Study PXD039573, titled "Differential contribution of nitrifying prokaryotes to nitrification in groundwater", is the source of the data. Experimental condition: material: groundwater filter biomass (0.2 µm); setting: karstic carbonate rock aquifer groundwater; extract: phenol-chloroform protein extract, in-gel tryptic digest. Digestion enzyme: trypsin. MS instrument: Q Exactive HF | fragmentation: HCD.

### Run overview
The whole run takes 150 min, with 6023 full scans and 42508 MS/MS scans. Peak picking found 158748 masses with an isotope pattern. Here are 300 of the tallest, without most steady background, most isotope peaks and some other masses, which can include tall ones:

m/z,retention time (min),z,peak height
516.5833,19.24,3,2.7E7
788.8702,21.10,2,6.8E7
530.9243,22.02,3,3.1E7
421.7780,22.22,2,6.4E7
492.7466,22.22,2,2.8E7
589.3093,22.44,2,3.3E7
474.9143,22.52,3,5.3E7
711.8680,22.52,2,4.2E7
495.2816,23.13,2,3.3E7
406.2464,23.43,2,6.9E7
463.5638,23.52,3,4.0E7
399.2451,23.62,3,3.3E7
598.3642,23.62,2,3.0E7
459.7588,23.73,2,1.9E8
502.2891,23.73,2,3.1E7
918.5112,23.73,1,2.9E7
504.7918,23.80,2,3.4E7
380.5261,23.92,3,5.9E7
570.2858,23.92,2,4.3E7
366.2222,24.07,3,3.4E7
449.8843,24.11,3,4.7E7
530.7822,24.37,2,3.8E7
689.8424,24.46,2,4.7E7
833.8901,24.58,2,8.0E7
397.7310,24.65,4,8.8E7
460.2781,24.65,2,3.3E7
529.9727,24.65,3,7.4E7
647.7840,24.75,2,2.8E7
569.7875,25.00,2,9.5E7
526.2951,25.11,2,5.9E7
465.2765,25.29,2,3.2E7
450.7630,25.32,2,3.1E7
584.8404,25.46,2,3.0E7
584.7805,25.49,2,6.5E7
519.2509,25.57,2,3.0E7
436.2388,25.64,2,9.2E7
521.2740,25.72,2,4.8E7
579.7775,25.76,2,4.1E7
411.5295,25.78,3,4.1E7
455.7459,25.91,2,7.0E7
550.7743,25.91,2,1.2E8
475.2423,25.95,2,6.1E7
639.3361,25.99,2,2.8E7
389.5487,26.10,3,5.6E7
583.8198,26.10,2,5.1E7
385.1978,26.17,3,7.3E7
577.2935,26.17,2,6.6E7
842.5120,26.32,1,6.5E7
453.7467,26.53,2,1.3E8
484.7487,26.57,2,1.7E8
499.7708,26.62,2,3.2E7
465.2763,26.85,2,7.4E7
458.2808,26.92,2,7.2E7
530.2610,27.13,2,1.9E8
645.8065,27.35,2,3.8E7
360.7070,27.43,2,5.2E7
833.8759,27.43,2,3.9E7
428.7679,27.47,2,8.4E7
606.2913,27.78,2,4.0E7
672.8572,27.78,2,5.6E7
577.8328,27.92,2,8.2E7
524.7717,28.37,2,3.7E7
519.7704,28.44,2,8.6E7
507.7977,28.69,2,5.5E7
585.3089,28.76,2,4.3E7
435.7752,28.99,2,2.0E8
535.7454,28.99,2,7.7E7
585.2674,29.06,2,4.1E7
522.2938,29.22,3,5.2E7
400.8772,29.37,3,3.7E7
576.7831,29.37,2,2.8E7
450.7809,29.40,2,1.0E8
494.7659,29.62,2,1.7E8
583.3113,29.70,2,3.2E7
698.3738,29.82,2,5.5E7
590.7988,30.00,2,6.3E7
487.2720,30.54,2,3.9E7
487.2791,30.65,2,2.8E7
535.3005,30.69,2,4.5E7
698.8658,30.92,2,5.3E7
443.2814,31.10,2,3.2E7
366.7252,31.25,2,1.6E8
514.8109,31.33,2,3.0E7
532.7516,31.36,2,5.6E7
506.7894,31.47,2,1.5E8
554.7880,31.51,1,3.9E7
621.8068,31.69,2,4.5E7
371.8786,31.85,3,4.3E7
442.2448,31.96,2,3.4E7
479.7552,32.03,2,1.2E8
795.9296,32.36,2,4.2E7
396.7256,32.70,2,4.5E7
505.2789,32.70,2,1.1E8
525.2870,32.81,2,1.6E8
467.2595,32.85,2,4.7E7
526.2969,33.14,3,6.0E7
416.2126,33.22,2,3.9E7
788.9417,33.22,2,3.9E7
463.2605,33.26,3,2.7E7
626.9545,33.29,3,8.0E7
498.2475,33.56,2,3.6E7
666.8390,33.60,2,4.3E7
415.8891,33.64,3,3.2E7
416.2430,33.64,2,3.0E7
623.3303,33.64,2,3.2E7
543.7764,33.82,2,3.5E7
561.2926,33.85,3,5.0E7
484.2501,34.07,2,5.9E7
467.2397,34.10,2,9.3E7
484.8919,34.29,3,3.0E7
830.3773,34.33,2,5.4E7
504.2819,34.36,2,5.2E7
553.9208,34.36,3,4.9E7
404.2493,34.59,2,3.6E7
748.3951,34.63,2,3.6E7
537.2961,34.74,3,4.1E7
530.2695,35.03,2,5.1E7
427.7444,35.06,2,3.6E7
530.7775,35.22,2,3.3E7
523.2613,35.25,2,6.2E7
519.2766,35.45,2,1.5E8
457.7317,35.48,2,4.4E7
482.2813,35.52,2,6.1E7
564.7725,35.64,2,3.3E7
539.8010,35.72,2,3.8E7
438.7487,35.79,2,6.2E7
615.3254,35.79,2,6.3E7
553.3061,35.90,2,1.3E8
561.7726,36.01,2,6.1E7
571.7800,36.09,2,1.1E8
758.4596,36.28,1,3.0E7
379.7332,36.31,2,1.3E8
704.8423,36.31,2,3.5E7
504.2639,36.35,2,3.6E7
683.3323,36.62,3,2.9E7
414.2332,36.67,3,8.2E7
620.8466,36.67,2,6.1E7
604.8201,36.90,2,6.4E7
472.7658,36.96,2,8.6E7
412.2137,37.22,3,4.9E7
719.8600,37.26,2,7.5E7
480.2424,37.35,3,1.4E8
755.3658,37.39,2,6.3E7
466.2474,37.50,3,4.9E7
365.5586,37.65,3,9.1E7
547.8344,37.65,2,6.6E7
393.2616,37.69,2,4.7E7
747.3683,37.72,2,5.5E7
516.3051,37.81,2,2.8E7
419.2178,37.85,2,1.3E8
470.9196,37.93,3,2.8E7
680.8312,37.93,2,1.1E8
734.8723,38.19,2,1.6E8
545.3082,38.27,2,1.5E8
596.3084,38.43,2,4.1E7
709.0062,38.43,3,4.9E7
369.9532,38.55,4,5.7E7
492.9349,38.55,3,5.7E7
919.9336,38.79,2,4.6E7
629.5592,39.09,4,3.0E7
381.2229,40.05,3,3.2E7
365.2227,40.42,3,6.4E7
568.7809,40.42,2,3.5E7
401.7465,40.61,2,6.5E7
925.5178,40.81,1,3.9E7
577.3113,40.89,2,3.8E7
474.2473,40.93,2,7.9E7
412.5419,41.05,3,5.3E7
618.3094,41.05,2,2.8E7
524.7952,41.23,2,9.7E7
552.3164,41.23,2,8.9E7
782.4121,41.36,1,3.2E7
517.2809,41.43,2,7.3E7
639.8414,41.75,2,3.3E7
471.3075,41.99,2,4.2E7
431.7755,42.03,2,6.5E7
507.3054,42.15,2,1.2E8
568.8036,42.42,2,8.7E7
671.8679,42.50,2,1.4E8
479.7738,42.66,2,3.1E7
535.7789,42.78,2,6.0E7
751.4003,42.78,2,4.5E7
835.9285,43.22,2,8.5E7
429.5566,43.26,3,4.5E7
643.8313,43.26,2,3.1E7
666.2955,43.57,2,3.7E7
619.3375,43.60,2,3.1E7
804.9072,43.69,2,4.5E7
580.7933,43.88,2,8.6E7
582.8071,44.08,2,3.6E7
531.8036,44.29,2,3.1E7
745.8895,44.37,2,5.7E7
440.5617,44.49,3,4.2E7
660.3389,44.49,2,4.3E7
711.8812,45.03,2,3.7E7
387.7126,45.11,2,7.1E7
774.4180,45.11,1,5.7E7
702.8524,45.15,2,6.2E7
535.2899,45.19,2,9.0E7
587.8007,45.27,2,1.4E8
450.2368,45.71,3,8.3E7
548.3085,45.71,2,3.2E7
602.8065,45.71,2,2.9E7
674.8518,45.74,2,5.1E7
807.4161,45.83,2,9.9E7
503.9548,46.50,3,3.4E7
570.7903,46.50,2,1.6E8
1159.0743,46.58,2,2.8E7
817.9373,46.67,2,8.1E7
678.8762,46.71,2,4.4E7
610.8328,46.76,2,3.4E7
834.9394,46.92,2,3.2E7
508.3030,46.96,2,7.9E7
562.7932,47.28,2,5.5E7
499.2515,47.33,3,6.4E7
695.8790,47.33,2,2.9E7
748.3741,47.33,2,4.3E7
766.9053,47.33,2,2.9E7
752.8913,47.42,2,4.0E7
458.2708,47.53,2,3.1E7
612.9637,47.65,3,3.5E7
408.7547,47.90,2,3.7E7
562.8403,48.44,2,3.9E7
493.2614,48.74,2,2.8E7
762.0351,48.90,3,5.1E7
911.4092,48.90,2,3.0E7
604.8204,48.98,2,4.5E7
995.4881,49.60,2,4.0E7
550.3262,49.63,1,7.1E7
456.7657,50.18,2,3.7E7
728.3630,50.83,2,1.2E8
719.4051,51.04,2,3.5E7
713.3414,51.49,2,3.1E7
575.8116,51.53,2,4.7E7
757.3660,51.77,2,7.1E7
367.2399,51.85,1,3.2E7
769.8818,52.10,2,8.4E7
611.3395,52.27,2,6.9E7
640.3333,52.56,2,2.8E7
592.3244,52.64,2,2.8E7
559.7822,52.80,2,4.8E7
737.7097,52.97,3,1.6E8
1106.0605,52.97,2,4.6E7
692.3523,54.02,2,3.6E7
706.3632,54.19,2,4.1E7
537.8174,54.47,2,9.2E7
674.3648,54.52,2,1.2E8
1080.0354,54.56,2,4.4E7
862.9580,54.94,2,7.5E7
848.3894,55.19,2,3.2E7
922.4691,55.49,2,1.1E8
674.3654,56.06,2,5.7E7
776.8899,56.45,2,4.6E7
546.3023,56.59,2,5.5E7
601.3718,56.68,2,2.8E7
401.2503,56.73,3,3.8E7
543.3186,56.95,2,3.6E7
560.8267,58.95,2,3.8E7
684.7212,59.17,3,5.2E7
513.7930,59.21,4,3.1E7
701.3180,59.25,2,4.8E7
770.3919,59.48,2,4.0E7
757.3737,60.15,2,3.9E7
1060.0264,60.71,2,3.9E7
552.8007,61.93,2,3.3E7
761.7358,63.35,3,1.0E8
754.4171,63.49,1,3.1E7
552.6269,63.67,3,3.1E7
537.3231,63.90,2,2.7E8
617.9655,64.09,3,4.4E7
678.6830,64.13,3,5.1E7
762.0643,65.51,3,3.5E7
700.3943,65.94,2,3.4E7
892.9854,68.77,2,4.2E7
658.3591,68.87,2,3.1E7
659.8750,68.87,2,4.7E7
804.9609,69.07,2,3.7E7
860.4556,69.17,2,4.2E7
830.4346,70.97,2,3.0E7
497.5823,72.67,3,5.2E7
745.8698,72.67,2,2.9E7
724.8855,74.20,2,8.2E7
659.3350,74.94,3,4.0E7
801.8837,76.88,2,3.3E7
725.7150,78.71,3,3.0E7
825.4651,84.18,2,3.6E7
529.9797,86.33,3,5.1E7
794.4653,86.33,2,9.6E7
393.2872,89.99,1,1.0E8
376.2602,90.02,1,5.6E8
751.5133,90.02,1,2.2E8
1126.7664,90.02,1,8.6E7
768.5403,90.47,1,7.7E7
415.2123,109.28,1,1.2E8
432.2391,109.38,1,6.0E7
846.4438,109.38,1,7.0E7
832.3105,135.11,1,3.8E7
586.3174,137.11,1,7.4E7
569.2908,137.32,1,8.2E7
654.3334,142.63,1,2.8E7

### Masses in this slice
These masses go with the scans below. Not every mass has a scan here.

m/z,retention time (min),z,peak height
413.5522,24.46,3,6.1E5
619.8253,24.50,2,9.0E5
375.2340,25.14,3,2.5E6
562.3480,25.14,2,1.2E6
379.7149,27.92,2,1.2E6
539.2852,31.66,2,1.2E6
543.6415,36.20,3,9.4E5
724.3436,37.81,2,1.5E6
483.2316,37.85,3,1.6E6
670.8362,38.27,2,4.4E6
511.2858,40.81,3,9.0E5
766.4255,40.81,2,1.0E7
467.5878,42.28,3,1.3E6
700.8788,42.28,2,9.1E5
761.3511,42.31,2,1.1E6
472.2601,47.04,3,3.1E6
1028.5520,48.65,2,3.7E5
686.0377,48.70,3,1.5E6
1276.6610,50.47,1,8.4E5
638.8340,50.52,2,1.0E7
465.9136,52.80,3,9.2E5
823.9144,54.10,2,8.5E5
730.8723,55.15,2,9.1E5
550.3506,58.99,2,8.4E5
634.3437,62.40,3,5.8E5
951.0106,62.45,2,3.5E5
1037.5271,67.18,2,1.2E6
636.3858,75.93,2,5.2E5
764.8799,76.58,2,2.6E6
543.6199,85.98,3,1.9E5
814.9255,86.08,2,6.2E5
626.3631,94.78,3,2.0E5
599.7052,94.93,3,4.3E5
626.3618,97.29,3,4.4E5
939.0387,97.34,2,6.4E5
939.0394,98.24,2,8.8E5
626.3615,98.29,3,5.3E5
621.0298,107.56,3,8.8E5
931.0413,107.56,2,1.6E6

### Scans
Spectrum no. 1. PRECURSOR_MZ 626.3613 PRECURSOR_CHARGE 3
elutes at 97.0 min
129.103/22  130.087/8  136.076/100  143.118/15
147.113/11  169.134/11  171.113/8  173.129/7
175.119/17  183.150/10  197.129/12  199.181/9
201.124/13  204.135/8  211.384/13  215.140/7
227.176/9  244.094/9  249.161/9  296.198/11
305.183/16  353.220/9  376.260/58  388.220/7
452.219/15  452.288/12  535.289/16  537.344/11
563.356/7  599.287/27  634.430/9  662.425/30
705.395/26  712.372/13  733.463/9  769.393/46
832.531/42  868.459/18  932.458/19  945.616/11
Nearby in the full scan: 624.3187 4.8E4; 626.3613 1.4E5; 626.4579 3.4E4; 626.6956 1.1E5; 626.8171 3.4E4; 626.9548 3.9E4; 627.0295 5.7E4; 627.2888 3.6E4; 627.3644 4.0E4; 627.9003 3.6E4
Peaks accounted for: 129.103 (y1-H2O), 130.087 (y1-NH3), 136.076 (imm. Y), 143.118 (int LG-CO), 147.113 (y1), 169.134 (a2), 171.113 (int LG), 197.129 (b2), 199.181 (int IL-CO), 204.135 (y2), 227.176 (int IL), 296.198 (b3), 305.183 (y3), 353.220 (int PVVG), 388.220 (y4-CH4SO), 452.219 (y4), 452.288 (b5), 535.289 (y5-CH4SO), 563.356 (int PVVGPI), 599.287 (y5), 634.430 (a7), 662.425 (b7), 705.395 (y7-CH4SO), 712.372 (y6), 769.393 (y7), 832.531 (b9), 868.459 (y8-CH4SO), 932.458 (y8), 945.616 (b10)
Shortlist:
* VPVVGPILGLYGLFM(+15.99)TGK (99%)

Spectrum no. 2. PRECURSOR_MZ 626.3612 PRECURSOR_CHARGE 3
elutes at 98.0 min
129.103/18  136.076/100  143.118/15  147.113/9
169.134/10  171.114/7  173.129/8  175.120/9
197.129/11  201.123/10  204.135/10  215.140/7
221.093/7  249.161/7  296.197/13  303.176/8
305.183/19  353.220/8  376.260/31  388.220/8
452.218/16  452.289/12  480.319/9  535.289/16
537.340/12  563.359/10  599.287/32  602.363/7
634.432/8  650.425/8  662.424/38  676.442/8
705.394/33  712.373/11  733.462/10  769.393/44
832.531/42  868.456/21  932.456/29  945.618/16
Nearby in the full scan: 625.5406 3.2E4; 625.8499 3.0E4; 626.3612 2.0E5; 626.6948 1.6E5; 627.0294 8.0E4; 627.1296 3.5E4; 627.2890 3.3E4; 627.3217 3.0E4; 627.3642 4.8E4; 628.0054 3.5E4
Same precursor as scan 1. Recurring here: that scan's y1, y2, y3, y4, y5, y6, y7 and y8.
Peaks accounted for: 129.103 (y1-H2O), 136.076 (imm. Y), 143.118 (int LG-CO), 147.113 (y1), 169.134 (a2), 171.114 (int LG), 197.129 (b2), 204.135 (y2), 221.093 (int YG), 296.197 (b3), 305.183 (y3), 353.220 (int PVVG), 388.220 (y4-CH4SO), 452.218 (y4), 452.289 (b5), 535.289 (y5-CH4SO), 563.359 (int PVVGPI), 599.287 (y5), 634.432 (a7), 662.424 (b7), 705.394 (y7-CH4SO), 712.373 (y6), 769.393 (y7), 832.531 (b9), 868.456 (y8-CH4SO), 932.456 (y8), 945.618 (b10)
Shortlist:
* VPVVGPILGLYGLFM(+15.99)TGK (99%)

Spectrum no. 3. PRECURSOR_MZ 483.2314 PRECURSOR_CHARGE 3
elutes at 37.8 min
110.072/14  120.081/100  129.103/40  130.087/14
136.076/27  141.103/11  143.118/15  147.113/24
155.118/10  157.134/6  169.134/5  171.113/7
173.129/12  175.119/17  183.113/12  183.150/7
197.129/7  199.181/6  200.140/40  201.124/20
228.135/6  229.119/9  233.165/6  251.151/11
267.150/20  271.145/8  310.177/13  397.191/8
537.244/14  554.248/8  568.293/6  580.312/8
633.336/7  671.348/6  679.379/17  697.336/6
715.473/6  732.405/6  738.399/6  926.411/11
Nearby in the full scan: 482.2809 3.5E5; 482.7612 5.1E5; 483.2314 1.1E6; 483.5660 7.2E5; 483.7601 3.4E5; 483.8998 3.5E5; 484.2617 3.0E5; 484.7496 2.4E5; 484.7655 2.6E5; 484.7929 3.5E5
Peaks accounted for: 120.081 (imm. F), 129.103 (y1-H2O), 130.087 (y1-NH3), 136.076 (imm. Y), 147.113 (y1), 200.140 (a2), 228.135 (b2), 310.177 (y2), 397.191 (y6-H2O²⁺), 537.244 (y8²⁺), 554.248 (y4), 926.411 (y7)
Shortlist:
* NIFFDEKDEYK (99%)

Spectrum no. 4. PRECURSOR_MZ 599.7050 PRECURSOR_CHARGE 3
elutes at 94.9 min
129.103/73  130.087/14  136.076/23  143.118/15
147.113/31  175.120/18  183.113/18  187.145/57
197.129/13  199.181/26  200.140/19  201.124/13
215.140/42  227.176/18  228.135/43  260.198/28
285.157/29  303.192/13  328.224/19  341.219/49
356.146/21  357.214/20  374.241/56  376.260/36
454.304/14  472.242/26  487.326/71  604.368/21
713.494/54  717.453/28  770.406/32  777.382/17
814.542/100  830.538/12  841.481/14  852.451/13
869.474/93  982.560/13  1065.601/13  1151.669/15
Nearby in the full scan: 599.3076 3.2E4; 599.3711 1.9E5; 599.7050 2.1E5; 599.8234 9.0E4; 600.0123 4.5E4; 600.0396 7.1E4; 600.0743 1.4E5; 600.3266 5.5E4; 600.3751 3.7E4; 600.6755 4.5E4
Peaks accounted for: 129.103 (y1-H2O), 130.087 (y1-NH3), 147.113 (y1), 187.145 (int IT-CO), 197.129 (int IT-H2O), 199.181 (int IL-CO), 200.140 (a2), 215.140 (int IT), 227.176 (int IL), 228.135 (b2), 260.198 (y2), 285.157 (b3), 328.224 (int ITI), 341.219 (int LLN), 357.214 (y3-NH3), 374.241 (y3), 454.304 (int ILLN), 472.242 (int KEDV), 487.326 (y4), 713.494 (y6), 770.406 (b7), 814.542 (y7), 841.481 (a8), 852.451 (b8-NH3), 869.474 (b8), 982.560 (b9), 1065.601 (b10-H2O)
Shortlist:
* INGIKEDVITILLNLK at M+1 (99%)

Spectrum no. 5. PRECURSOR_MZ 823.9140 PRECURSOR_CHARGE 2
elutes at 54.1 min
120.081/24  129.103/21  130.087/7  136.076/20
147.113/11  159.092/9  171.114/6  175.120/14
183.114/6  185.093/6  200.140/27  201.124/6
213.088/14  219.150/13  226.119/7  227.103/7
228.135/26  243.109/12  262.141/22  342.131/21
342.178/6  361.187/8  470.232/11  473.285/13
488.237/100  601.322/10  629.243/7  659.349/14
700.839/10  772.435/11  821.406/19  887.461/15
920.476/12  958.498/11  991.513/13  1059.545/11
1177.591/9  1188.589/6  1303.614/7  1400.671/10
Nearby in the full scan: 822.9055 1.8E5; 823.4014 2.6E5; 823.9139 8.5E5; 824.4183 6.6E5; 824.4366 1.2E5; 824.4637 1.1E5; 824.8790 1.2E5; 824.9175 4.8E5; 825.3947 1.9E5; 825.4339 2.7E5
Peaks accounted for: 129.103 (y1-H2O), 130.087 (y1-NH3), 136.076 (imm. Y), 147.113 (y1), 159.092 (imm. W), 171.114 (int AV), 200.140 (a2), 227.103 (int PE), 228.135 (b2), 243.109 (int NQ), 262.141 (y2), 342.131 (int PED), 342.178 (b3), 470.232 (b4), 488.237 (y4), 601.322 (y5), 821.406 (y7), 920.476 (y8), 991.513 (y9), 1177.591 (y10)
Shortlist:
* NLNQWAVGYIPEDK (99%)

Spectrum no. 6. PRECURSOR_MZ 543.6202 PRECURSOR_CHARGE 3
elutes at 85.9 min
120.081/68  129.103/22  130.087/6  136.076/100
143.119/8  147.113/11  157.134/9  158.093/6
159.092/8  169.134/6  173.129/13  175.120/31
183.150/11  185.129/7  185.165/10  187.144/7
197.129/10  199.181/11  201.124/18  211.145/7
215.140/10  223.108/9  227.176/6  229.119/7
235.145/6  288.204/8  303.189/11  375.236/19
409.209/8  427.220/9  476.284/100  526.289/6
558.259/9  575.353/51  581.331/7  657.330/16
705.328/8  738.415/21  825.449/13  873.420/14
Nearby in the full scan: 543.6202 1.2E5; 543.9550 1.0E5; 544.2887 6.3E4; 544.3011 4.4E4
Peaks accounted for: 120.081 (imm. F), 136.076 (imm. Y), 158.093 (y1-NH3), 169.134 (a2), 173.129 (int LS-CO), 175.120 (y1), 183.150 (int PL-CO), 197.129 (b2), 201.124 (int LS), 211.145 (int PL), 288.204 (y2), 375.236 (y3), 427.220 (int PLSE), 476.284 (y4), 526.289 (b5), 558.259 (int PLSEM), 575.353 (y5), 657.330 (b6), 705.328 (int PLSEMF), 738.415 (y6), 825.449 (y7), 873.420 (b8-H2O)
Shortlist:
* VPLSEMFSYVTSLR (99%)

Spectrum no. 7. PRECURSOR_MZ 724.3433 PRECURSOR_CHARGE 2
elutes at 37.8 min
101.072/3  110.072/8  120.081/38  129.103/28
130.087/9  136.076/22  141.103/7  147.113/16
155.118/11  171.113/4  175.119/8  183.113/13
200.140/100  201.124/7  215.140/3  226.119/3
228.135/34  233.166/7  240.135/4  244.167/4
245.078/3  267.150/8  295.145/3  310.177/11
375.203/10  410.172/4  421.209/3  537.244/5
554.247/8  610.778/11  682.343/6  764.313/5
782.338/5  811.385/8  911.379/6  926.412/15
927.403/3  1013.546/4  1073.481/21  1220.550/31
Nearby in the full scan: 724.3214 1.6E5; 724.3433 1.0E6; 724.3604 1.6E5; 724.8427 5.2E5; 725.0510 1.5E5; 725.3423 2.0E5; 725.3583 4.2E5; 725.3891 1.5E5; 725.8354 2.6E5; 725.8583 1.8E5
Same neutral mass as scan 3, in a different charge state and at about the same time. Recurring here: that scan's b2, y1, y2, y4, y7 and y8²⁺.
Peaks accounted for: 120.081 (imm. F), 129.103 (y1-H2O), 130.087 (y1-NH3), 136.076 (imm. Y), 147.113 (y1), 200.140 (a2), 228.135 (b2), 245.078 (int DE), 267.150 (int FF-CO), 295.145 (int FF), 310.177 (y2), 375.203 (b3), 410.172 (int FFD), 421.209 (y3-H2O), 537.244 (y8²⁺), 554.247 (y4), 610.778 (y9²⁺), 682.343 (y5), 811.385 (y6), 926.412 (y7), 1073.481 (y8), 1220.550 (y9)
Shortlist:
* NIFFDEKDEYK (99%)

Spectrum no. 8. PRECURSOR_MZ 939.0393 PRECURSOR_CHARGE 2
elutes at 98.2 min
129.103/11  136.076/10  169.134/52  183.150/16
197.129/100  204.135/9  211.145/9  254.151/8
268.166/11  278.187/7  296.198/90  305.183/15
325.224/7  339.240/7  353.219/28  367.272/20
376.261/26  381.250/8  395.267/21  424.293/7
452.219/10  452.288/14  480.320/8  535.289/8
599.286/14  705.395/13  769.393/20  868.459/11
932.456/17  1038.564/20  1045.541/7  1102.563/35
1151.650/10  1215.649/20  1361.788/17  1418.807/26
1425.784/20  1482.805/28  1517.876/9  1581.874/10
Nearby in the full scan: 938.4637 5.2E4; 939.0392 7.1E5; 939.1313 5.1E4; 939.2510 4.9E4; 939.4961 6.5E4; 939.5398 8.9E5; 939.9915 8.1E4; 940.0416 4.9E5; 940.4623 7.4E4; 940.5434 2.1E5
The same neutral mass as scan 1, in a different charge state. Recurring here: scan 1's b3, b5, y2, y3, y4, y5, y7 and y8.
Peaks accounted for: 129.103 (y1-H2O), 136.076 (imm. Y), 169.134 (a2), 183.150 (int PI-CO), 197.129 (b2), 204.135 (y2), 211.145 (int PI), 254.151 (int VGP), 268.166 (int GPI), 278.187 (b3-H2O), 296.198 (b3), 305.183 (y3), 353.219 (int PVVG), 367.272 (a4), 381.250 (int GPIL), 395.267 (b4), 424.293 (a5), 452.219 (y4), 452.288 (b5), 535.289 (y5-CH4SO), 599.286 (y5), 705.395 (y7-CH4SO), 769.393 (y7), 868.459 (y8-CH4SO), 932.456 (y8), 1038.564 (y10-CH4SO), 1045.541 (y9), 1102.563 (y10), 1151.650 (y11-CH4SO), 1215.649 (y11), 1361.788 (y13-CH4SO), 1418.807 (y14-CH4SO), 1425.784 (y13), 1482.805 (y14), 1517.876 (y15-CH4SO), 1581.874 (y15)
Shortlist:
* VPVVGPILGLYGLFM(+15.99)TGK (99%)

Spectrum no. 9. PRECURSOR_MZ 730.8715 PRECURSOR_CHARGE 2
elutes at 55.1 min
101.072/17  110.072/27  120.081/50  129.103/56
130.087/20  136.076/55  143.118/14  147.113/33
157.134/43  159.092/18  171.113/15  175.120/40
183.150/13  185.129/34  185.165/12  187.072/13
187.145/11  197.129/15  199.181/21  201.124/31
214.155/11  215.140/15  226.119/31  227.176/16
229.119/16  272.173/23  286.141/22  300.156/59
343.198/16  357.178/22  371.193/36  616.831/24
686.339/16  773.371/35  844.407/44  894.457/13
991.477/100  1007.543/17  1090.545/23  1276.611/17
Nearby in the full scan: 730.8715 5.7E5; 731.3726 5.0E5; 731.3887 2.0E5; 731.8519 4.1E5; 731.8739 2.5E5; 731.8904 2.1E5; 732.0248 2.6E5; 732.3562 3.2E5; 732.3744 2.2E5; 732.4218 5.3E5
Peaks accounted for: 120.081 (imm. F), 143.118 (int AV-CO), 157.134 (a2), 159.092 (imm. W), 171.113 (int AV), 175.120 (y1), 185.129 (b2), 187.072 (int DA), 201.124 (int ID-CO), 229.119 (int ID), 272.173 (y2), 286.141 (int DAV), 300.156 (b3), 343.198 (a4), 371.193 (b4), 686.339 (y5), 773.371 (y6), 844.407 (y7), 991.477 (y8), 1090.545 (y9), 1276.611 (y11)
Shortlist:
* AIDAVFASWNNPR (99%)

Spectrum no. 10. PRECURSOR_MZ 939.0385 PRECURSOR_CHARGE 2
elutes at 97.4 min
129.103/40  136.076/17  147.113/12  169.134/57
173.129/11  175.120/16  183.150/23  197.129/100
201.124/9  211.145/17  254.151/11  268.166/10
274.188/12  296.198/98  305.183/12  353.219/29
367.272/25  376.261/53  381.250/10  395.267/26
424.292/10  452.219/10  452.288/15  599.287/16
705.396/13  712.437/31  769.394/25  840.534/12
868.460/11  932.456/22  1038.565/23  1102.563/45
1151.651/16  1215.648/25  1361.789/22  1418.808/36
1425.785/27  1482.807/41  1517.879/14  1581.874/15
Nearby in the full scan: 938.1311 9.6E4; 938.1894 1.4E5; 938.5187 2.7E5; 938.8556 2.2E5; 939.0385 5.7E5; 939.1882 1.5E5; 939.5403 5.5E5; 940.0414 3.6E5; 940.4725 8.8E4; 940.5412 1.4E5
The same neutral mass as scan 1, at another charge and at about the same time. Recurring here: that scan's b3, b5, y1, y3, y4, y5, y7 and y8.
Peaks accounted for: 129.103 (y1-H2O), 136.076 (imm. Y), 147.113 (y1), 169.134 (a2), 183.150 (int PI-CO), 197.129 (b2), 211.145 (int PI), 254.151 (int VGP), 268.166 (int GPI), 296.198 (b3), 305.183 (y3), 353.219 (int PVVG), 367.272 (a4), 381.250 (int GPIL), 395.267 (b4), 424.292 (a5), 452.219 (y4), 452.288 (b5), 599.287 (y5), 705.396 (y7-CH4SO), 769.394 (y7), 868.460 (y8-CH4SO), 932.456 (y8), 1038.565 (y10-CH4SO), 1102.563 (y10), 1151.651 (y11-CH4SO), 1215.648 (y11), 1361.789 (y13-CH4SO), 1418.808 (y14-CH4SO), 1425.785 (y13), 1482.807 (y14), 1517.879 (y15-CH4SO), 1581.874 (y15)
Shortlist:
* VPVVGPILGLYGLFM(+15.99)TGK (99%)

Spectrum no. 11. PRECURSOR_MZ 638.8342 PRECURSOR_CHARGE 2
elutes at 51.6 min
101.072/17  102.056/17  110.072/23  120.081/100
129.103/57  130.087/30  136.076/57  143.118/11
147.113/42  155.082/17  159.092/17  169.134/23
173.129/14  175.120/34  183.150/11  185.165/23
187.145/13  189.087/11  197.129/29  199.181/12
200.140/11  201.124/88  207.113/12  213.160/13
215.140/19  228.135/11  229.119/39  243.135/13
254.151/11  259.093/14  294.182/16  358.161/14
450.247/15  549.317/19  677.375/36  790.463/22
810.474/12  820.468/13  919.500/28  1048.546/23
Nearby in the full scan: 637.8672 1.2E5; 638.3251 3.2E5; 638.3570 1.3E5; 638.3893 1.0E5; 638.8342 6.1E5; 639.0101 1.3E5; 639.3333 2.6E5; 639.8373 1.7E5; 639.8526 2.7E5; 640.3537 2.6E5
Peaks accounted for: 101.072 (imm. Q), 102.056 (imm. E), 120.081 (imm. F), 175.120 (y1), 200.140 (int QV-CO), 201.124 (a2), 215.140 (int LE-CO), 228.135 (int QV), 229.119 (b2), 243.135 (int LE), 259.093 (int EE), 358.161 (b3), 450.247 (y3), 549.317 (y4), 677.375 (y5), 790.463 (y6), 919.500 (y7), 1048.546 (y8)
Shortlist:
* DLEEIQVQFR (99%)

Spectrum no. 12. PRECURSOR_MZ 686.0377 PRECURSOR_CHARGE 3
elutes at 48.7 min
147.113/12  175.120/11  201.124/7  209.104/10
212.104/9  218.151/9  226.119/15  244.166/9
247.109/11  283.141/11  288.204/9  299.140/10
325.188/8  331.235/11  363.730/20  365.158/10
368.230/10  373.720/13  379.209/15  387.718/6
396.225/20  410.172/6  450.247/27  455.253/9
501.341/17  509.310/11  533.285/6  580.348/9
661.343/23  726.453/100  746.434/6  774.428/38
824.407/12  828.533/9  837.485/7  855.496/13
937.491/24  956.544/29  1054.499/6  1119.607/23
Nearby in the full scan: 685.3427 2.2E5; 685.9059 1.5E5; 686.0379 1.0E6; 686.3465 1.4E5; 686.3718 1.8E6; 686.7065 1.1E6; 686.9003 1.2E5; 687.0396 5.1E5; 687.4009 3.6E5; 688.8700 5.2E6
Peaks accounted for: 147.113 (y1), 201.124 (y2-NH3), 209.104 (int HA), 212.104 (int PN), 218.151 (y2), 226.119 (int PQ), 283.141 (int APN), 325.188 (int PNI), 331.235 (y3), 363.730 (y7²⁺), 379.209 (b3), 387.718 (b7²⁺), 396.225 (int APNI), 450.247 (b4), 501.341 (y5), 509.310 (int PQGLL), 580.348 (int PQGLLA), 661.343 (b6), 726.453 (y7), 746.434 (a7), 774.428 (b7), 837.485 (y8-H2O), 855.496 (y8), 937.491 (b8), 956.544 (y9), 1119.607 (y10)
Shortlist:
* LQHAPNIYYTEPQGLLAK (99%)

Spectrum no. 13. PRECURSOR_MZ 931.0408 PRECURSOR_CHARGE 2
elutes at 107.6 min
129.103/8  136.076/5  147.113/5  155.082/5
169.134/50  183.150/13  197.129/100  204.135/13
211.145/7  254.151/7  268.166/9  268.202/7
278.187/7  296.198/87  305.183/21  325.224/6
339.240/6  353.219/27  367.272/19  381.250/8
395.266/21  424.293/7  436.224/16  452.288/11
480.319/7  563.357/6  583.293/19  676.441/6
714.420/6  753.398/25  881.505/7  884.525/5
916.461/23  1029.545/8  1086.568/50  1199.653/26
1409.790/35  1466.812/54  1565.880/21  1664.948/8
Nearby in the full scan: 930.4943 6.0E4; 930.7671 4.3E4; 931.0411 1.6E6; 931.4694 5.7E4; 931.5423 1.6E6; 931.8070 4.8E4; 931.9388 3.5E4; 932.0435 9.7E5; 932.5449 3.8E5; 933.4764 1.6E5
Relative to scan 2, this peptide measures about 15.99 Da lighter. The peaks in common include that scan's b2, b3, b5, y1, y2 and y3. Moved by the same mass: scan 2's y4 to 436.224, y5 to 583.293, y7 to 753.398, y8 to 916.461.
Peaks accounted for: 129.103 (y1-H2O), 136.076 (imm. Y), 147.113 (y1), 155.082 (int GP), 169.134 (a2), 183.150 (int PI-CO), 197.129 (b2), 204.135 (y2), 211.145 (int PI), 254.151 (int VGP), 268.166 (int GPI), 268.202 (a3), 278.187 (b3-H2O), 296.198 (b3), 305.183 (y3), 353.219 (int PVVG), 367.272 (a4), 381.250 (int GPIL), 395.266 (b4), 424.293 (a5), 436.224 (y4), 452.288 (b5), 563.357 (int PVVGPI), 583.293 (y5), 753.398 (y7), 881.505 (y17²⁺), 916.461 (y8), 1029.545 (y9), 1086.568 (y10), 1199.653 (y11), 1409.790 (y13), 1466.812 (y14), 1565.880 (y15), 1664.948 (y16)
Shortlist:
* VPVVGPILGLYGLFMTGK (99%)

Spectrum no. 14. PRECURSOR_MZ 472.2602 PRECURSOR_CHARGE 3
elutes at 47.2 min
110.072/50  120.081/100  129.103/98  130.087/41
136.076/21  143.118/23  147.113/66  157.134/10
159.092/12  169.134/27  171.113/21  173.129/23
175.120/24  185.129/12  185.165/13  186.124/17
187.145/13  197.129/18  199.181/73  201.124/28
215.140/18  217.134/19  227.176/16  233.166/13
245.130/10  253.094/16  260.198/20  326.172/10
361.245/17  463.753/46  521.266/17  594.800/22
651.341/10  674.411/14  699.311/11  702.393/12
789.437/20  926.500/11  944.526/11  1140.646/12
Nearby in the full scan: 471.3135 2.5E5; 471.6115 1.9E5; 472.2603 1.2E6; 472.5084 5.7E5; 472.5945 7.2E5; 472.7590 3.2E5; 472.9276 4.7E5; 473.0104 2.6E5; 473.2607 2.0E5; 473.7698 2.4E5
Peaks accounted for: no assignments
Shortlist: none found

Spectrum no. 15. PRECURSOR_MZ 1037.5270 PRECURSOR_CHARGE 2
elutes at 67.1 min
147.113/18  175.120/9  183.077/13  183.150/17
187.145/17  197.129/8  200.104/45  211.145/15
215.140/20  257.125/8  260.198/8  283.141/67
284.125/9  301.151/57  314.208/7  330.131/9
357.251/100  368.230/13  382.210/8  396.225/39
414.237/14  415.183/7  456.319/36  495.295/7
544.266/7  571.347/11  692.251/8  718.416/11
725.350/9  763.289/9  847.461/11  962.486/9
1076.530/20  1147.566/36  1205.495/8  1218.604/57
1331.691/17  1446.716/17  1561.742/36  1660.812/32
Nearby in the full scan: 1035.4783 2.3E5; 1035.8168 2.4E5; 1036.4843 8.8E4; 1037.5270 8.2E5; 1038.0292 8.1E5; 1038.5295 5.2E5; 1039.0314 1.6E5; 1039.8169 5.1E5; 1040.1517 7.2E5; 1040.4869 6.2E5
Peaks accounted for: no assignments
Shortlist: no peptide assigned

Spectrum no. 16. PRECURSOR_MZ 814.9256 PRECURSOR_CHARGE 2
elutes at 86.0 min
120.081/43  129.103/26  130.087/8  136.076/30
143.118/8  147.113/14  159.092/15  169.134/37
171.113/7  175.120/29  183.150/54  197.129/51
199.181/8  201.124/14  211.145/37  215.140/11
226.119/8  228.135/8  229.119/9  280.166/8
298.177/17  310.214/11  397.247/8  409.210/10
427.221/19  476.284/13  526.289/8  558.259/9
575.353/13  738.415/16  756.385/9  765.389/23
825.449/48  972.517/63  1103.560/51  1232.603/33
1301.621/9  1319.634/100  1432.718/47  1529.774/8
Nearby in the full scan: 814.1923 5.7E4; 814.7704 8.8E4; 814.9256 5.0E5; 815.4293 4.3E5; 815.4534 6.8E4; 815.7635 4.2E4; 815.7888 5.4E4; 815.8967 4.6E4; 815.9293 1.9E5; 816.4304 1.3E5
The same neutral mass as scan 6, in a different charge state and at about the same time. Recurring here: that scan's b2, b5, y1, y4, y5, y6 and y7.
Peaks accounted for: 120.081 (imm. F), 136.076 (imm. Y), 169.134 (a2), 175.120 (y1), 183.150 (int PL-CO), 197.129 (b2), 201.124 (int LS), 211.145 (int PL), 280.166 (int PLS-H2O), 298.177 (int PLS), 310.214 (b3), 397.247 (b4), 427.221 (int PLSE), 476.284 (y4), 526.289 (b5), 558.259 (int PLSEM), 575.353 (y5), 738.415 (y6), 756.385 (y13-H2O²⁺), 765.389 (y13²⁺), 825.449 (y7), 972.517 (y8), 1103.560 (y9), 1232.603 (y10), 1301.621 (y11-H2O), 1319.634 (y11), 1432.718 (y12), 1529.774 (y13)
Shortlist:
* VPLSEMFSYVTSLR (99%)

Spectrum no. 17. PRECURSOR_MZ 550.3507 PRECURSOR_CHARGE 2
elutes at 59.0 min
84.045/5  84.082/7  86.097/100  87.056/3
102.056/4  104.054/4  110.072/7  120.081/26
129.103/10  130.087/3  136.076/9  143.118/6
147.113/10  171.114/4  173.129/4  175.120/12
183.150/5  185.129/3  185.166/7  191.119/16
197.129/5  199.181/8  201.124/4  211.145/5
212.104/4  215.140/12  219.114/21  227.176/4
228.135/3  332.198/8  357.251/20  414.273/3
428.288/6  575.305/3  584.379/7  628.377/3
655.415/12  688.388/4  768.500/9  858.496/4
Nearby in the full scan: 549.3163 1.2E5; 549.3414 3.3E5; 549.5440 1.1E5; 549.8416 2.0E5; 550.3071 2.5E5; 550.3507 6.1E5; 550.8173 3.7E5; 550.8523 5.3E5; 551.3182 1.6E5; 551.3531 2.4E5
Peaks accounted for: 84.082 (imm. K-NH3), 86.097 (imm. L/I), 120.081 (imm. F), 129.103 (y1-H2O), 130.087 (y1-NH3), 143.118 (int VA-CO), 147.113 (y1), 171.114 (int VA), 183.150 (int PL-CO), 185.129 (int LA), 191.119 (a2), 199.181 (int IL-CO), 211.145 (int PL), 219.114 (b2), 227.176 (int IL), 228.135 (int AGV), 332.198 (b3), 357.251 (y3), 428.288 (y4), 584.379 (y6), 655.415 (y7), 768.500 (y8)
Shortlist:
* AFILAGVAPLK (99%)

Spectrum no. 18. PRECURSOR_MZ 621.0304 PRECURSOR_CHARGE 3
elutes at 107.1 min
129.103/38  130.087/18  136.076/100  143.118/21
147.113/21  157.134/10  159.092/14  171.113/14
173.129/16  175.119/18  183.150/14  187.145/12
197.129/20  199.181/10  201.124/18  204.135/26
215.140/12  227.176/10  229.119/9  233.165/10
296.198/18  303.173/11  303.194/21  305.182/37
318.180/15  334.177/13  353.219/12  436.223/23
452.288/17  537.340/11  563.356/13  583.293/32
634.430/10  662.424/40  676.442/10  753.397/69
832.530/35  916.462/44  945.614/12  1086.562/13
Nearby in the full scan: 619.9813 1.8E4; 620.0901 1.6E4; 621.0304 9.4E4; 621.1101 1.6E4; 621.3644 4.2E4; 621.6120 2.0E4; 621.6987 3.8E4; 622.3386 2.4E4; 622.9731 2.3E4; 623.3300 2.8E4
The same neutral mass as scan 13, in a different charge state and at about the same time. The peaks in common include scan 13's y1, y2, y3, y4, y5, y7, y8 and y10.
Peaks accounted for: 129.103 (y1-H2O), 130.087 (y1-NH3), 136.076 (imm. Y), 143.118 (int LG-CO), 147.113 (y1), 171.113 (int LG), 197.129 (b2), 199.181 (int IL-CO), 204.135 (y2), 227.176 (int IL), 296.198 (b3), 305.182 (y3), 318.180 (int GLF), 334.177 (int GLY), 353.219 (int PVVG), 436.223 (y4), 452.288 (b5), 563.356 (int PVVGPI), 583.293 (y5), 634.430 (a7), 662.424 (b7), 753.397 (y7), 832.530 (b9), 916.462 (y8), 945.614 (b10), 1086.562 (y10)
Shortlist:
* VPVVGPILGLYGLFMTGK (99%)

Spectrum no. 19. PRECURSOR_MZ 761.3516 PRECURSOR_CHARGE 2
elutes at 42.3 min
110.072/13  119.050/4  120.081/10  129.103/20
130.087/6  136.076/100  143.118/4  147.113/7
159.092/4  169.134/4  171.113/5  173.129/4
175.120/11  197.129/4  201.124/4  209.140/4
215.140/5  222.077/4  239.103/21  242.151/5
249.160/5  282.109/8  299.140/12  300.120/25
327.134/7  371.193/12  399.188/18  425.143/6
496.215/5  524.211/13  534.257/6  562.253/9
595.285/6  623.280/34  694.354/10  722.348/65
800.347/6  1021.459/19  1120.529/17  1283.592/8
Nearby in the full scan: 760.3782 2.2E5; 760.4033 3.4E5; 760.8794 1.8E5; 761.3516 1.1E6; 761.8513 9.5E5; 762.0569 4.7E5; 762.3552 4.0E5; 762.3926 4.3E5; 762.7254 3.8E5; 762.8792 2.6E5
Peaks accounted for: 110.072 (imm. H), 136.076 (imm. Y), 169.134 (int VP-CO), 197.129 (int VP), 239.103 (y2), 282.109 (int PSD-H2O), 299.140 (int YY-CO), 300.120 (int PSD), 327.134 (int YY), 399.188 (int VPSD), 425.143 (b4), 496.215 (a5), 524.211 (b5), 562.253 (int PSDVY), 595.285 (a6), 623.280 (b6), 694.354 (a7), 722.348 (b7), 800.347 (y7), 1021.459 (b10), 1120.529 (b11), 1283.592 (b12)
Shortlist:
* HGDDVVVPSDVYYG (99%)

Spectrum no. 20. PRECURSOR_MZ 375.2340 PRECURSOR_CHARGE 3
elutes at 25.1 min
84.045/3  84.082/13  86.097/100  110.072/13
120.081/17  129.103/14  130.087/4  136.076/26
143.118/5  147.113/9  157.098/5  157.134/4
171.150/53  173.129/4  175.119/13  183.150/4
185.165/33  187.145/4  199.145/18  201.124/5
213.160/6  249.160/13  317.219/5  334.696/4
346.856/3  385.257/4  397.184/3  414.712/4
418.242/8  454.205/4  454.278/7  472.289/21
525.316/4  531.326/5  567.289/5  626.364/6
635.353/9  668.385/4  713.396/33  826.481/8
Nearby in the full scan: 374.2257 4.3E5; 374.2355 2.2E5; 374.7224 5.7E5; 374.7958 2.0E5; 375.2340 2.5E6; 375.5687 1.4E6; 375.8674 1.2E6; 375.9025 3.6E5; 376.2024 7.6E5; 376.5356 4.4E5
Peaks accounted for: 84.082 (imm. K-NH3), 86.097 (imm. L/I), 110.072 (imm. H), 129.103 (y1-H2O), 130.087 (y1-NH3), 147.113 (y1), 171.150 (a2), 173.129 (int IS-CO), 185.165 (int VI-CO), 199.145 (b2), 201.124 (int IS), 213.160 (int VI), 317.219 (y3), 397.184 (int STAH), 454.278 (y4), 525.316 (y5), 626.364 (y6), 713.396 (y7), 826.481 (y8)
Shortlist:
* VVVISTAHGLK (99%)

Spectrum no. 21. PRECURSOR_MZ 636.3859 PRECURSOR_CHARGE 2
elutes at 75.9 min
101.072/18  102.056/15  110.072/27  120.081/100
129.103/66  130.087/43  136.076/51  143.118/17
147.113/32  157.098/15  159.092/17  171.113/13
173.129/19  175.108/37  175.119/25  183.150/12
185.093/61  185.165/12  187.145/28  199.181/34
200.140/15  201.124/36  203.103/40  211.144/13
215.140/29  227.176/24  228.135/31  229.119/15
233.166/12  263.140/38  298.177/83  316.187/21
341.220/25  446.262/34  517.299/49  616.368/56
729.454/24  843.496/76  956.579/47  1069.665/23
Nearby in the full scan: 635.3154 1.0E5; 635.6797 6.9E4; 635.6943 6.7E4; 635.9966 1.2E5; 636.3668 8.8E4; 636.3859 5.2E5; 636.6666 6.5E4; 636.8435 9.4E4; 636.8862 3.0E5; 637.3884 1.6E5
Peaks accounted for: 102.056 (imm. E), 129.103 (y1-H2O), 130.087 (y1-NH3), 143.118 (int VA-CO), 147.113 (y1), 171.113 (int VA), 175.108 (a2), 185.093 (b2-H2O), 187.145 (int TL-CO), 199.181 (int LL-CO), 200.140 (int LN-CO), 203.103 (b2), 215.140 (int TL), 227.176 (int LL), 228.135 (int LN), 298.177 (b3-H2O), 316.187 (b3), 341.220 (int LLN), 446.262 (y4), 517.299 (y5), 616.368 (y6), 729.454 (y7), 843.496 (y8), 956.579 (y9), 1069.665 (y10)
Shortlist:
* TTLLNIVAGLEK (99%)

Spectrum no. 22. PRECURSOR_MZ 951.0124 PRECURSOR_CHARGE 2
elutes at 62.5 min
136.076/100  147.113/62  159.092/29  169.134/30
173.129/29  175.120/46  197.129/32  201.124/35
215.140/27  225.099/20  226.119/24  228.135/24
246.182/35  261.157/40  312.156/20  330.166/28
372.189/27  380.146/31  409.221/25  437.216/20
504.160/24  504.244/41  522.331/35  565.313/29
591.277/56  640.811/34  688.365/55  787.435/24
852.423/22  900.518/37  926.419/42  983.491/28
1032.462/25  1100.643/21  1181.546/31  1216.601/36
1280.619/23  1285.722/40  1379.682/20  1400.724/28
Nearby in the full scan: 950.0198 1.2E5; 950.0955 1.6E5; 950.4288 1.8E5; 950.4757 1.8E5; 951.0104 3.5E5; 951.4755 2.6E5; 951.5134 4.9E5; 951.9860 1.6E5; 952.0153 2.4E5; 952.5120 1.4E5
Peaks accounted for: 136.076 (imm. Y), 147.113 (y1), 246.182 (y2), 409.221 (a4), 437.216 (b4), 522.331 (y4), 591.277 (b11²⁺), 640.811 (b12²⁺), 852.423 (b8), 1181.546 (b11), 1280.619 (b12), 1379.682 (b13)
Shortlist:
* IADHSTNIAEEVVYIVK (90%)

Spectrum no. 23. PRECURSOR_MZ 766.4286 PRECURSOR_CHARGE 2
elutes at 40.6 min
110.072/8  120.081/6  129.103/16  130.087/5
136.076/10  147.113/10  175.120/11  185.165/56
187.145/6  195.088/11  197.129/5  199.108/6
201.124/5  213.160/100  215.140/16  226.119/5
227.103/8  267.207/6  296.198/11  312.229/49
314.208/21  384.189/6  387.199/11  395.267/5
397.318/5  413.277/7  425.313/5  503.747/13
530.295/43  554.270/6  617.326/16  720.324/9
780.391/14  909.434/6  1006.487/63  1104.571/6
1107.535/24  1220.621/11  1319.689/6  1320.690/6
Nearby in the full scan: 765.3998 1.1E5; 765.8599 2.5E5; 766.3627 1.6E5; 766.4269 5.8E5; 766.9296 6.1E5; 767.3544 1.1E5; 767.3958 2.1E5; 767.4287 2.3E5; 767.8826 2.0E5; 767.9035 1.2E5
Peaks accounted for: 129.103 (y1-H2O), 130.087 (y1-NH3), 136.076 (imm. Y), 147.113 (y1), 185.165 (a2), 187.145 (int IT-CO), 197.129 (int IT-H2O), 199.108 (int TP), 213.160 (b2), 215.140 (int IT), 227.103 (int PE), 296.198 (int VIT-H2O), 312.229 (b3), 314.208 (int VIT), 384.189 (int PSAQ), 397.318 (a4), 413.277 (int VVIT), 425.313 (b4), 503.747 (y9²⁺), 530.295 (y5), 554.270 (y10²⁺), 617.326 (y6), 780.391 (y7), 909.434 (y8), 1006.487 (y9), 1107.535 (y10), 1220.621 (y11), 1319.689 (y12), 1320.690 (y12 13C)
Shortlist:
* LVVITPEYSPSAQK (99%)

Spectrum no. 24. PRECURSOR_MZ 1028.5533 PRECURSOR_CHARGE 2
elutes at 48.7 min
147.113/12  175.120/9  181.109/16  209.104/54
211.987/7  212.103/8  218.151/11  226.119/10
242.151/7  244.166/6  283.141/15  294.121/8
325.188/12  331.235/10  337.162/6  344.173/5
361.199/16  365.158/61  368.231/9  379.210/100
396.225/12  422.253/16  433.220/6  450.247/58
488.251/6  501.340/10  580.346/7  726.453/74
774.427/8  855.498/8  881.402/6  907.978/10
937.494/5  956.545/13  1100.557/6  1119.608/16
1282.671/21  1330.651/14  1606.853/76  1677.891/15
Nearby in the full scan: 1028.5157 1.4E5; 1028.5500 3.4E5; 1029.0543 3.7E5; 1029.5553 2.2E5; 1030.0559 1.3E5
Same neutral mass as scan 12, in a different charge state and at about the same time. The peaks in common include that scan's y1, y2, y3, y5, y7, y8, y9 and y10.
Peaks accounted for: 147.113 (y1), 181.109 (int HA-CO), 209.104 (int HA), 212.103 (int PN), 218.151 (y2), 226.119 (int PQ), 242.151 (b2), 283.141 (int APN), 325.188 (int PNI), 331.235 (y3), 337.162 (int QHA), 361.199 (b3-H2O), 379.210 (b3), 396.225 (int APNI), 422.253 (a4), 433.220 (b4-NH3), 450.247 (b4), 488.251 (int PNIY), 501.340 (y5), 580.346 (int PQGLLA), 726.453 (y7), 774.427 (b7), 855.498 (y8), 907.978 (y16²⁺), 937.494 (b8), 956.545 (y9), 1100.557 (b9), 1119.608 (y10), 1282.671 (y11), 1330.651 (b11), 1606.853 (y14), 1677.891 (y15)
Shortlist:
* LQHAPNIYYTEPQGLLAK (99%)

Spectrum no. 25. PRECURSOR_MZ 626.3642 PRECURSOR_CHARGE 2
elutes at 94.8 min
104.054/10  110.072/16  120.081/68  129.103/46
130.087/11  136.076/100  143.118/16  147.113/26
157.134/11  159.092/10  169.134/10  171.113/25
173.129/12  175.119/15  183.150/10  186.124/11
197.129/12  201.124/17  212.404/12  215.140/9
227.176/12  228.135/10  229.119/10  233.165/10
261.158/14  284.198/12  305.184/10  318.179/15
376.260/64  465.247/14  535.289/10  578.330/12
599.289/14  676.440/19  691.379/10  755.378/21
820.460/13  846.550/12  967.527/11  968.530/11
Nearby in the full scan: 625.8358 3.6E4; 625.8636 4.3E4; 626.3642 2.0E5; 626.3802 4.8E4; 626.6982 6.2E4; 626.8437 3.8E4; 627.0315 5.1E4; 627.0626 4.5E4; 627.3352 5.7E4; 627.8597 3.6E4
Peaks accounted for: 120.081 (imm. F), 129.103 (y1-H2O), 130.087 (y1-NH3), 143.118 (a2), 147.113 (y1), 171.113 (b2), 261.158 (y2), 284.198 (b3), 318.179 (y3), 465.247 (y4), 578.330 (y5), 820.460 (y7), 967.527 (y8), 968.530 (y8 13C)
Shortlist:
* IGLFELLFGNK at M+1 (99%)

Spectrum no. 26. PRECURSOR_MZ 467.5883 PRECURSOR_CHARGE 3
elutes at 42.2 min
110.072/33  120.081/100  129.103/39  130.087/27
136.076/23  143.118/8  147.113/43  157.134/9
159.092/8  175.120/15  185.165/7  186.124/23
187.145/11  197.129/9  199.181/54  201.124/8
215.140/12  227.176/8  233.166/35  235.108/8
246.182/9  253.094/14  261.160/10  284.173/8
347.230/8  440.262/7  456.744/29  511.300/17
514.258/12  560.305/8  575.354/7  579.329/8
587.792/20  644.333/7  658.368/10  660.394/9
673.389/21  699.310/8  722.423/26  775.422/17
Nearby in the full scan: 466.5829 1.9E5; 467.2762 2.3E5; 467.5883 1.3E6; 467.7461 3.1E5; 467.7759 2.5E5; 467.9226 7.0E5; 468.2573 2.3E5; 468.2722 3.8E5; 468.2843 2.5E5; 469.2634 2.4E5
Peaks accounted for: 110.072 (imm. H), 120.081 (imm. F), 129.103 (y1-H2O), 130.087 (y1-NH3), 147.113 (y1), 199.181 (a2), 201.124 (int TV), 227.176 (b2), 233.166 (int IF-CO), 246.182 (y2), 253.094 (int DH), 261.160 (int IF), 347.230 (y3), 456.744 (y8²⁺), 514.258 (y9²⁺), 587.792 (y10²⁺), 644.333 (y11²⁺), 660.394 (y6), 775.422 (y7)
Shortlist:
* IIFDHDALETVK (99%)

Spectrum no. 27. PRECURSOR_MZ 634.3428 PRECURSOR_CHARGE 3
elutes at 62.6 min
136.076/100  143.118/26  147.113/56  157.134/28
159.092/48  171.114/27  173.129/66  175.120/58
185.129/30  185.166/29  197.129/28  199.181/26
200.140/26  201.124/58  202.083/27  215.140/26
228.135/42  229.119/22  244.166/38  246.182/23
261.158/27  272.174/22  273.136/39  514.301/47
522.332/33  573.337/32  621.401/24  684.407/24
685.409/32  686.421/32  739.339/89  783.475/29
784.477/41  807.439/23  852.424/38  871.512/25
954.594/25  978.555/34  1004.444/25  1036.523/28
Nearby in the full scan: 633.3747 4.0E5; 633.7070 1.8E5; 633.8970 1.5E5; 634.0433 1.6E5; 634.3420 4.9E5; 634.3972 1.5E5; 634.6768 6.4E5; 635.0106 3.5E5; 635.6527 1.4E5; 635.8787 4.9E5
The same neutral mass as scan 22, in a different charge state and at about the same time. Shared peaks include scan 22's b8, y1, y2 and y4.
Peaks accounted for: 136.076 (imm. Y), 147.113 (y1), 157.134 (a2), 185.129 (b2), 246.182 (y2), 522.332 (y4), 621.401 (y5), 739.339 (b7), 852.424 (b8), 978.555 (y8)
Shortlist:
* IADHSTNIAEEVVYIVK (99%)

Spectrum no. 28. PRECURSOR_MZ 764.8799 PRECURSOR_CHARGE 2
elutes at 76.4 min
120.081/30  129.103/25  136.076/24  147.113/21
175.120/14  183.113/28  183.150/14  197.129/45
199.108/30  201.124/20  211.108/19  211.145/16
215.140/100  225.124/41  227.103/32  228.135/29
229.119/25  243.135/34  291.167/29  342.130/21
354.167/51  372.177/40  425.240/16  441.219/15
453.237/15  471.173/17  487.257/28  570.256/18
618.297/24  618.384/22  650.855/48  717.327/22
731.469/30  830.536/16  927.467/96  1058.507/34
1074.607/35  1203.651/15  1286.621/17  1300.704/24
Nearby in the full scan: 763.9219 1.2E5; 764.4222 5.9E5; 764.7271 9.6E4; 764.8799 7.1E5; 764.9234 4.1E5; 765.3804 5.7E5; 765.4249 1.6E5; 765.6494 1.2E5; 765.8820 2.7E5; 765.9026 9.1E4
Peaks accounted for: 120.081 (imm. F), 129.103 (y1-H2O), 136.076 (imm. Y), 147.113 (y1), 183.150 (int PL-CO), 201.124 (int EV-CO), 211.108 (int EV-H2O), 211.145 (int PL), 215.140 (a2), 225.124 (b2-H2O), 229.119 (int EV), 243.135 (b2), 354.167 (b3-H2O), 372.177 (b3), 441.219 (y3), 453.237 (b4-H2O), 487.257 (int PLFE), 570.256 (y4), 618.297 (int PLFEM), 717.327 (y5), 927.467 (y7), 1058.507 (y8), 1286.621 (y10)
Shortlist:
* EIEVMPLFEMYK (99%)

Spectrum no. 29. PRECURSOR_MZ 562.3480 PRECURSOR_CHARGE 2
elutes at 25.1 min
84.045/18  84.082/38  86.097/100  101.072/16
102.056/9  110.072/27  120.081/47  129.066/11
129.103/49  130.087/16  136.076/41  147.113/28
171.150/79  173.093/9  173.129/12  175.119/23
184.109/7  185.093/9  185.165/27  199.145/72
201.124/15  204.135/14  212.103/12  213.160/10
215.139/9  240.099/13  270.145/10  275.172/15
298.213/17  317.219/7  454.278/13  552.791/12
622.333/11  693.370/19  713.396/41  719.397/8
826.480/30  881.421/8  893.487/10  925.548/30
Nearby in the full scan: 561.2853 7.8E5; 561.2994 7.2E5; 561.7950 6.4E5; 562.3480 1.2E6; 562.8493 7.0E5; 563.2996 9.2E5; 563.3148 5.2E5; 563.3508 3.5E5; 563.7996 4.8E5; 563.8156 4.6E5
Same neutral mass as scan 20, in a different charge state and at about the same time. Recurring here: scan 20's b2, y1, y3, y4, y7 and y8.
Peaks accounted for: 84.082 (imm. K-NH3), 86.097 (imm. L/I), 110.072 (imm. H), 129.103 (y1-H2O), 130.087 (y1-NH3), 147.113 (y1), 171.150 (a2), 173.093 (int TA), 173.129 (int IS-CO), 185.165 (int VI-CO), 199.145 (b2), 201.124 (int IS), 213.160 (int VI), 298.213 (b3), 317.219 (y3), 454.278 (y4), 713.396 (y7), 826.480 (y8), 925.548 (y9)
Shortlist:
* VVVISTAHGLK (99%)

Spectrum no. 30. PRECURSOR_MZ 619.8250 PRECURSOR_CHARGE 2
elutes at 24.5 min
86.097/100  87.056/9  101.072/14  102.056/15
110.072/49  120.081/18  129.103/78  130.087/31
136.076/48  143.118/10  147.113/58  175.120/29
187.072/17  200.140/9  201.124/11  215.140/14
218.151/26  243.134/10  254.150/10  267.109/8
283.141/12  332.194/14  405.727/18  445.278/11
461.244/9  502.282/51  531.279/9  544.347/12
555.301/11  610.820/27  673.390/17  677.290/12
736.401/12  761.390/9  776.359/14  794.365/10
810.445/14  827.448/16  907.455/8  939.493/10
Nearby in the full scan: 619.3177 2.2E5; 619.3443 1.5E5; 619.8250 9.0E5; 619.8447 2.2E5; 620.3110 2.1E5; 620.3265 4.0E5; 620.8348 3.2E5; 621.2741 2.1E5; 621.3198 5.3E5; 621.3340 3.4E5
Peaks accounted for: 86.097 (imm. L/I), 87.056 (imm. N), 102.056 (a1), 110.072 (imm. H), 129.103 (y1-H2O), 130.087 (y1-NH3), 147.113 (y1), 187.072 (b2), 200.140 (y2-H2O), 201.124 (y2-NH3), 215.140 (int IE-CO), 218.151 (y2), 243.134 (int IE), 267.109 (int EH), 332.194 (y3), 405.727 (y7²⁺), 445.278 (y4), 461.244 (y8-H2O²⁺), 544.347 (y5), 555.301 (y10²⁺), 610.820 (p-H2O²⁺), 673.390 (y6), 677.290 (b6-H2O), 776.359 (b7-H2O), 794.365 (b7), 810.445 (y7), 907.455 (b8), 939.493 (y8)
Shortlist:
* EGIEHEVLNAK (99%)

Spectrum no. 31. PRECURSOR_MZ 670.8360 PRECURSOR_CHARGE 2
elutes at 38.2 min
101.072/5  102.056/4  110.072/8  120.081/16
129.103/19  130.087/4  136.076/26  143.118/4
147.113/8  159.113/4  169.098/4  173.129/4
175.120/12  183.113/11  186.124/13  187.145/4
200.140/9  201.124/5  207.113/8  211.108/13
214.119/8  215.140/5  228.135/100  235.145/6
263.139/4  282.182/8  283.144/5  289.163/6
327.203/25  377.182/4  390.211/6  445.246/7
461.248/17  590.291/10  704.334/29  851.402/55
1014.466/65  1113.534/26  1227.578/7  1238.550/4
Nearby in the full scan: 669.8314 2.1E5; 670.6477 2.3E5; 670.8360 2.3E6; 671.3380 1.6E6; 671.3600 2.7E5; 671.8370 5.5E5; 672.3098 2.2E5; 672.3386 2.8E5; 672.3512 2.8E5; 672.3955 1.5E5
Peaks accounted for: no assignments
Shortlist: unassigned

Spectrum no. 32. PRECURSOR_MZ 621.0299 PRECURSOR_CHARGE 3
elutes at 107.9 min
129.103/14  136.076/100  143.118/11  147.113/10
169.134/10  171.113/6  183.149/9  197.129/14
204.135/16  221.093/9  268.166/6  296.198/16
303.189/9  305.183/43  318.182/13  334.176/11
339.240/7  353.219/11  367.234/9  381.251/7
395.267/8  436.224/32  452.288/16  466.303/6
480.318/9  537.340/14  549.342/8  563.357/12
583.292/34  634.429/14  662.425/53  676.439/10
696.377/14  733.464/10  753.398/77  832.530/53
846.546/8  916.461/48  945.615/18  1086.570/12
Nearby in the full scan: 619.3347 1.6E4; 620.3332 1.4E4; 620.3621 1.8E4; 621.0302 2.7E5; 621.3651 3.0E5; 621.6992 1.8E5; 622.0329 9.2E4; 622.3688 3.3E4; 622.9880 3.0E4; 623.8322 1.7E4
Same neutral mass as scan 13, at another charge and at about the same time. The peaks in common include scan 13's y1, y2, y3, y4, y5, y7, y8 and y10.
Peaks accounted for: 129.103 (y1-H2O), 136.076 (imm. Y), 143.118 (int LG-CO), 147.113 (y1), 169.134 (a2), 171.113 (int LG), 197.129 (b2), 204.135 (y2), 221.093 (int YG), 268.166 (int GPI), 296.198 (b3), 305.183 (y3), 318.182 (int GLF), 334.176 (int GLY), 353.219 (int PVVG), 367.234 (int VGPI), 381.251 (int GPIL), 395.267 (b4), 436.224 (y4), 452.288 (b5), 549.342 (b6), 563.357 (int PVVGPI), 583.292 (y5), 634.429 (a7), 662.425 (b7), 696.377 (y6), 753.398 (y7), 832.530 (b9), 916.461 (y8), 945.615 (b10), 1086.570 (y10)
Shortlist:
* VPVVGPILGLYGLFMTGK (98%)

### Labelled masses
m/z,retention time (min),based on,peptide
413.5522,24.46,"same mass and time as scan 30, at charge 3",EGIEHEVLNAK
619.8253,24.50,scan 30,EGIEHEVLNAK
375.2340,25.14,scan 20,VVVISTAHGLK
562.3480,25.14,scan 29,VVVISTAHGLK
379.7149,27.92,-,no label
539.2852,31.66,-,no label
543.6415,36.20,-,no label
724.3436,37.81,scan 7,NIFFDEKDEYK
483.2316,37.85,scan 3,NIFFDEKDEYK
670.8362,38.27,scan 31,no label
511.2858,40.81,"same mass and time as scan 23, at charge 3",LVVITPEYSPSAQK
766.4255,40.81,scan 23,LVVITPEYSPSAQK
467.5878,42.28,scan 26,IIFDHDALETVK
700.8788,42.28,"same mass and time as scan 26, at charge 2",IIFDHDALETVK
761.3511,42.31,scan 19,HGDDVVVPSDVYYG
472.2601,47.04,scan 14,no label
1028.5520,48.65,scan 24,LQHAPNIYYTEPQGLLAK
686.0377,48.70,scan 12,LQHAPNIYYTEPQGLLAK
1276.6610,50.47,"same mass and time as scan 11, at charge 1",DLEEIQVQFR
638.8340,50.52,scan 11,DLEEIQVQFR
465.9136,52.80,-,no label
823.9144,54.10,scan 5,NLNQWAVGYIPEDK
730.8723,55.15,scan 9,AIDAVFASWNNPR
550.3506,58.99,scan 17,AFILAGVAPLK
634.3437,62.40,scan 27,IADHSTNIAEEVVYIVK
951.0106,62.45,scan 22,IADHSTNIAEEVVYIVK
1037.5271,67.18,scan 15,no label
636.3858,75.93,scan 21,TTLLNIVAGLEK
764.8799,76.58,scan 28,EIEVMPLFEMYK
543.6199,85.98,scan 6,VPLSEMFSYVTSLR
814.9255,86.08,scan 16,VPLSEMFSYVTSLR
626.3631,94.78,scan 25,IGLFELLFGNK at M+1
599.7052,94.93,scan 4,INGIKEDVITILLNLK at M+1
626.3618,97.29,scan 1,VPVVGPILGLYGLFM(+15.99)TGK
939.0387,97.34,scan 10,VPVVGPILGLYGLFM(+15.99)TGK
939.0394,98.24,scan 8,VPVVGPILGLYGLFM(+15.99)TGK
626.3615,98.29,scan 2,VPVVGPILGLYGLFM(+15.99)TGK
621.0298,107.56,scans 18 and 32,VPVVGPILGLYGLFMTGK
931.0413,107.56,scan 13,VPVVGPILGLYGLFMTGK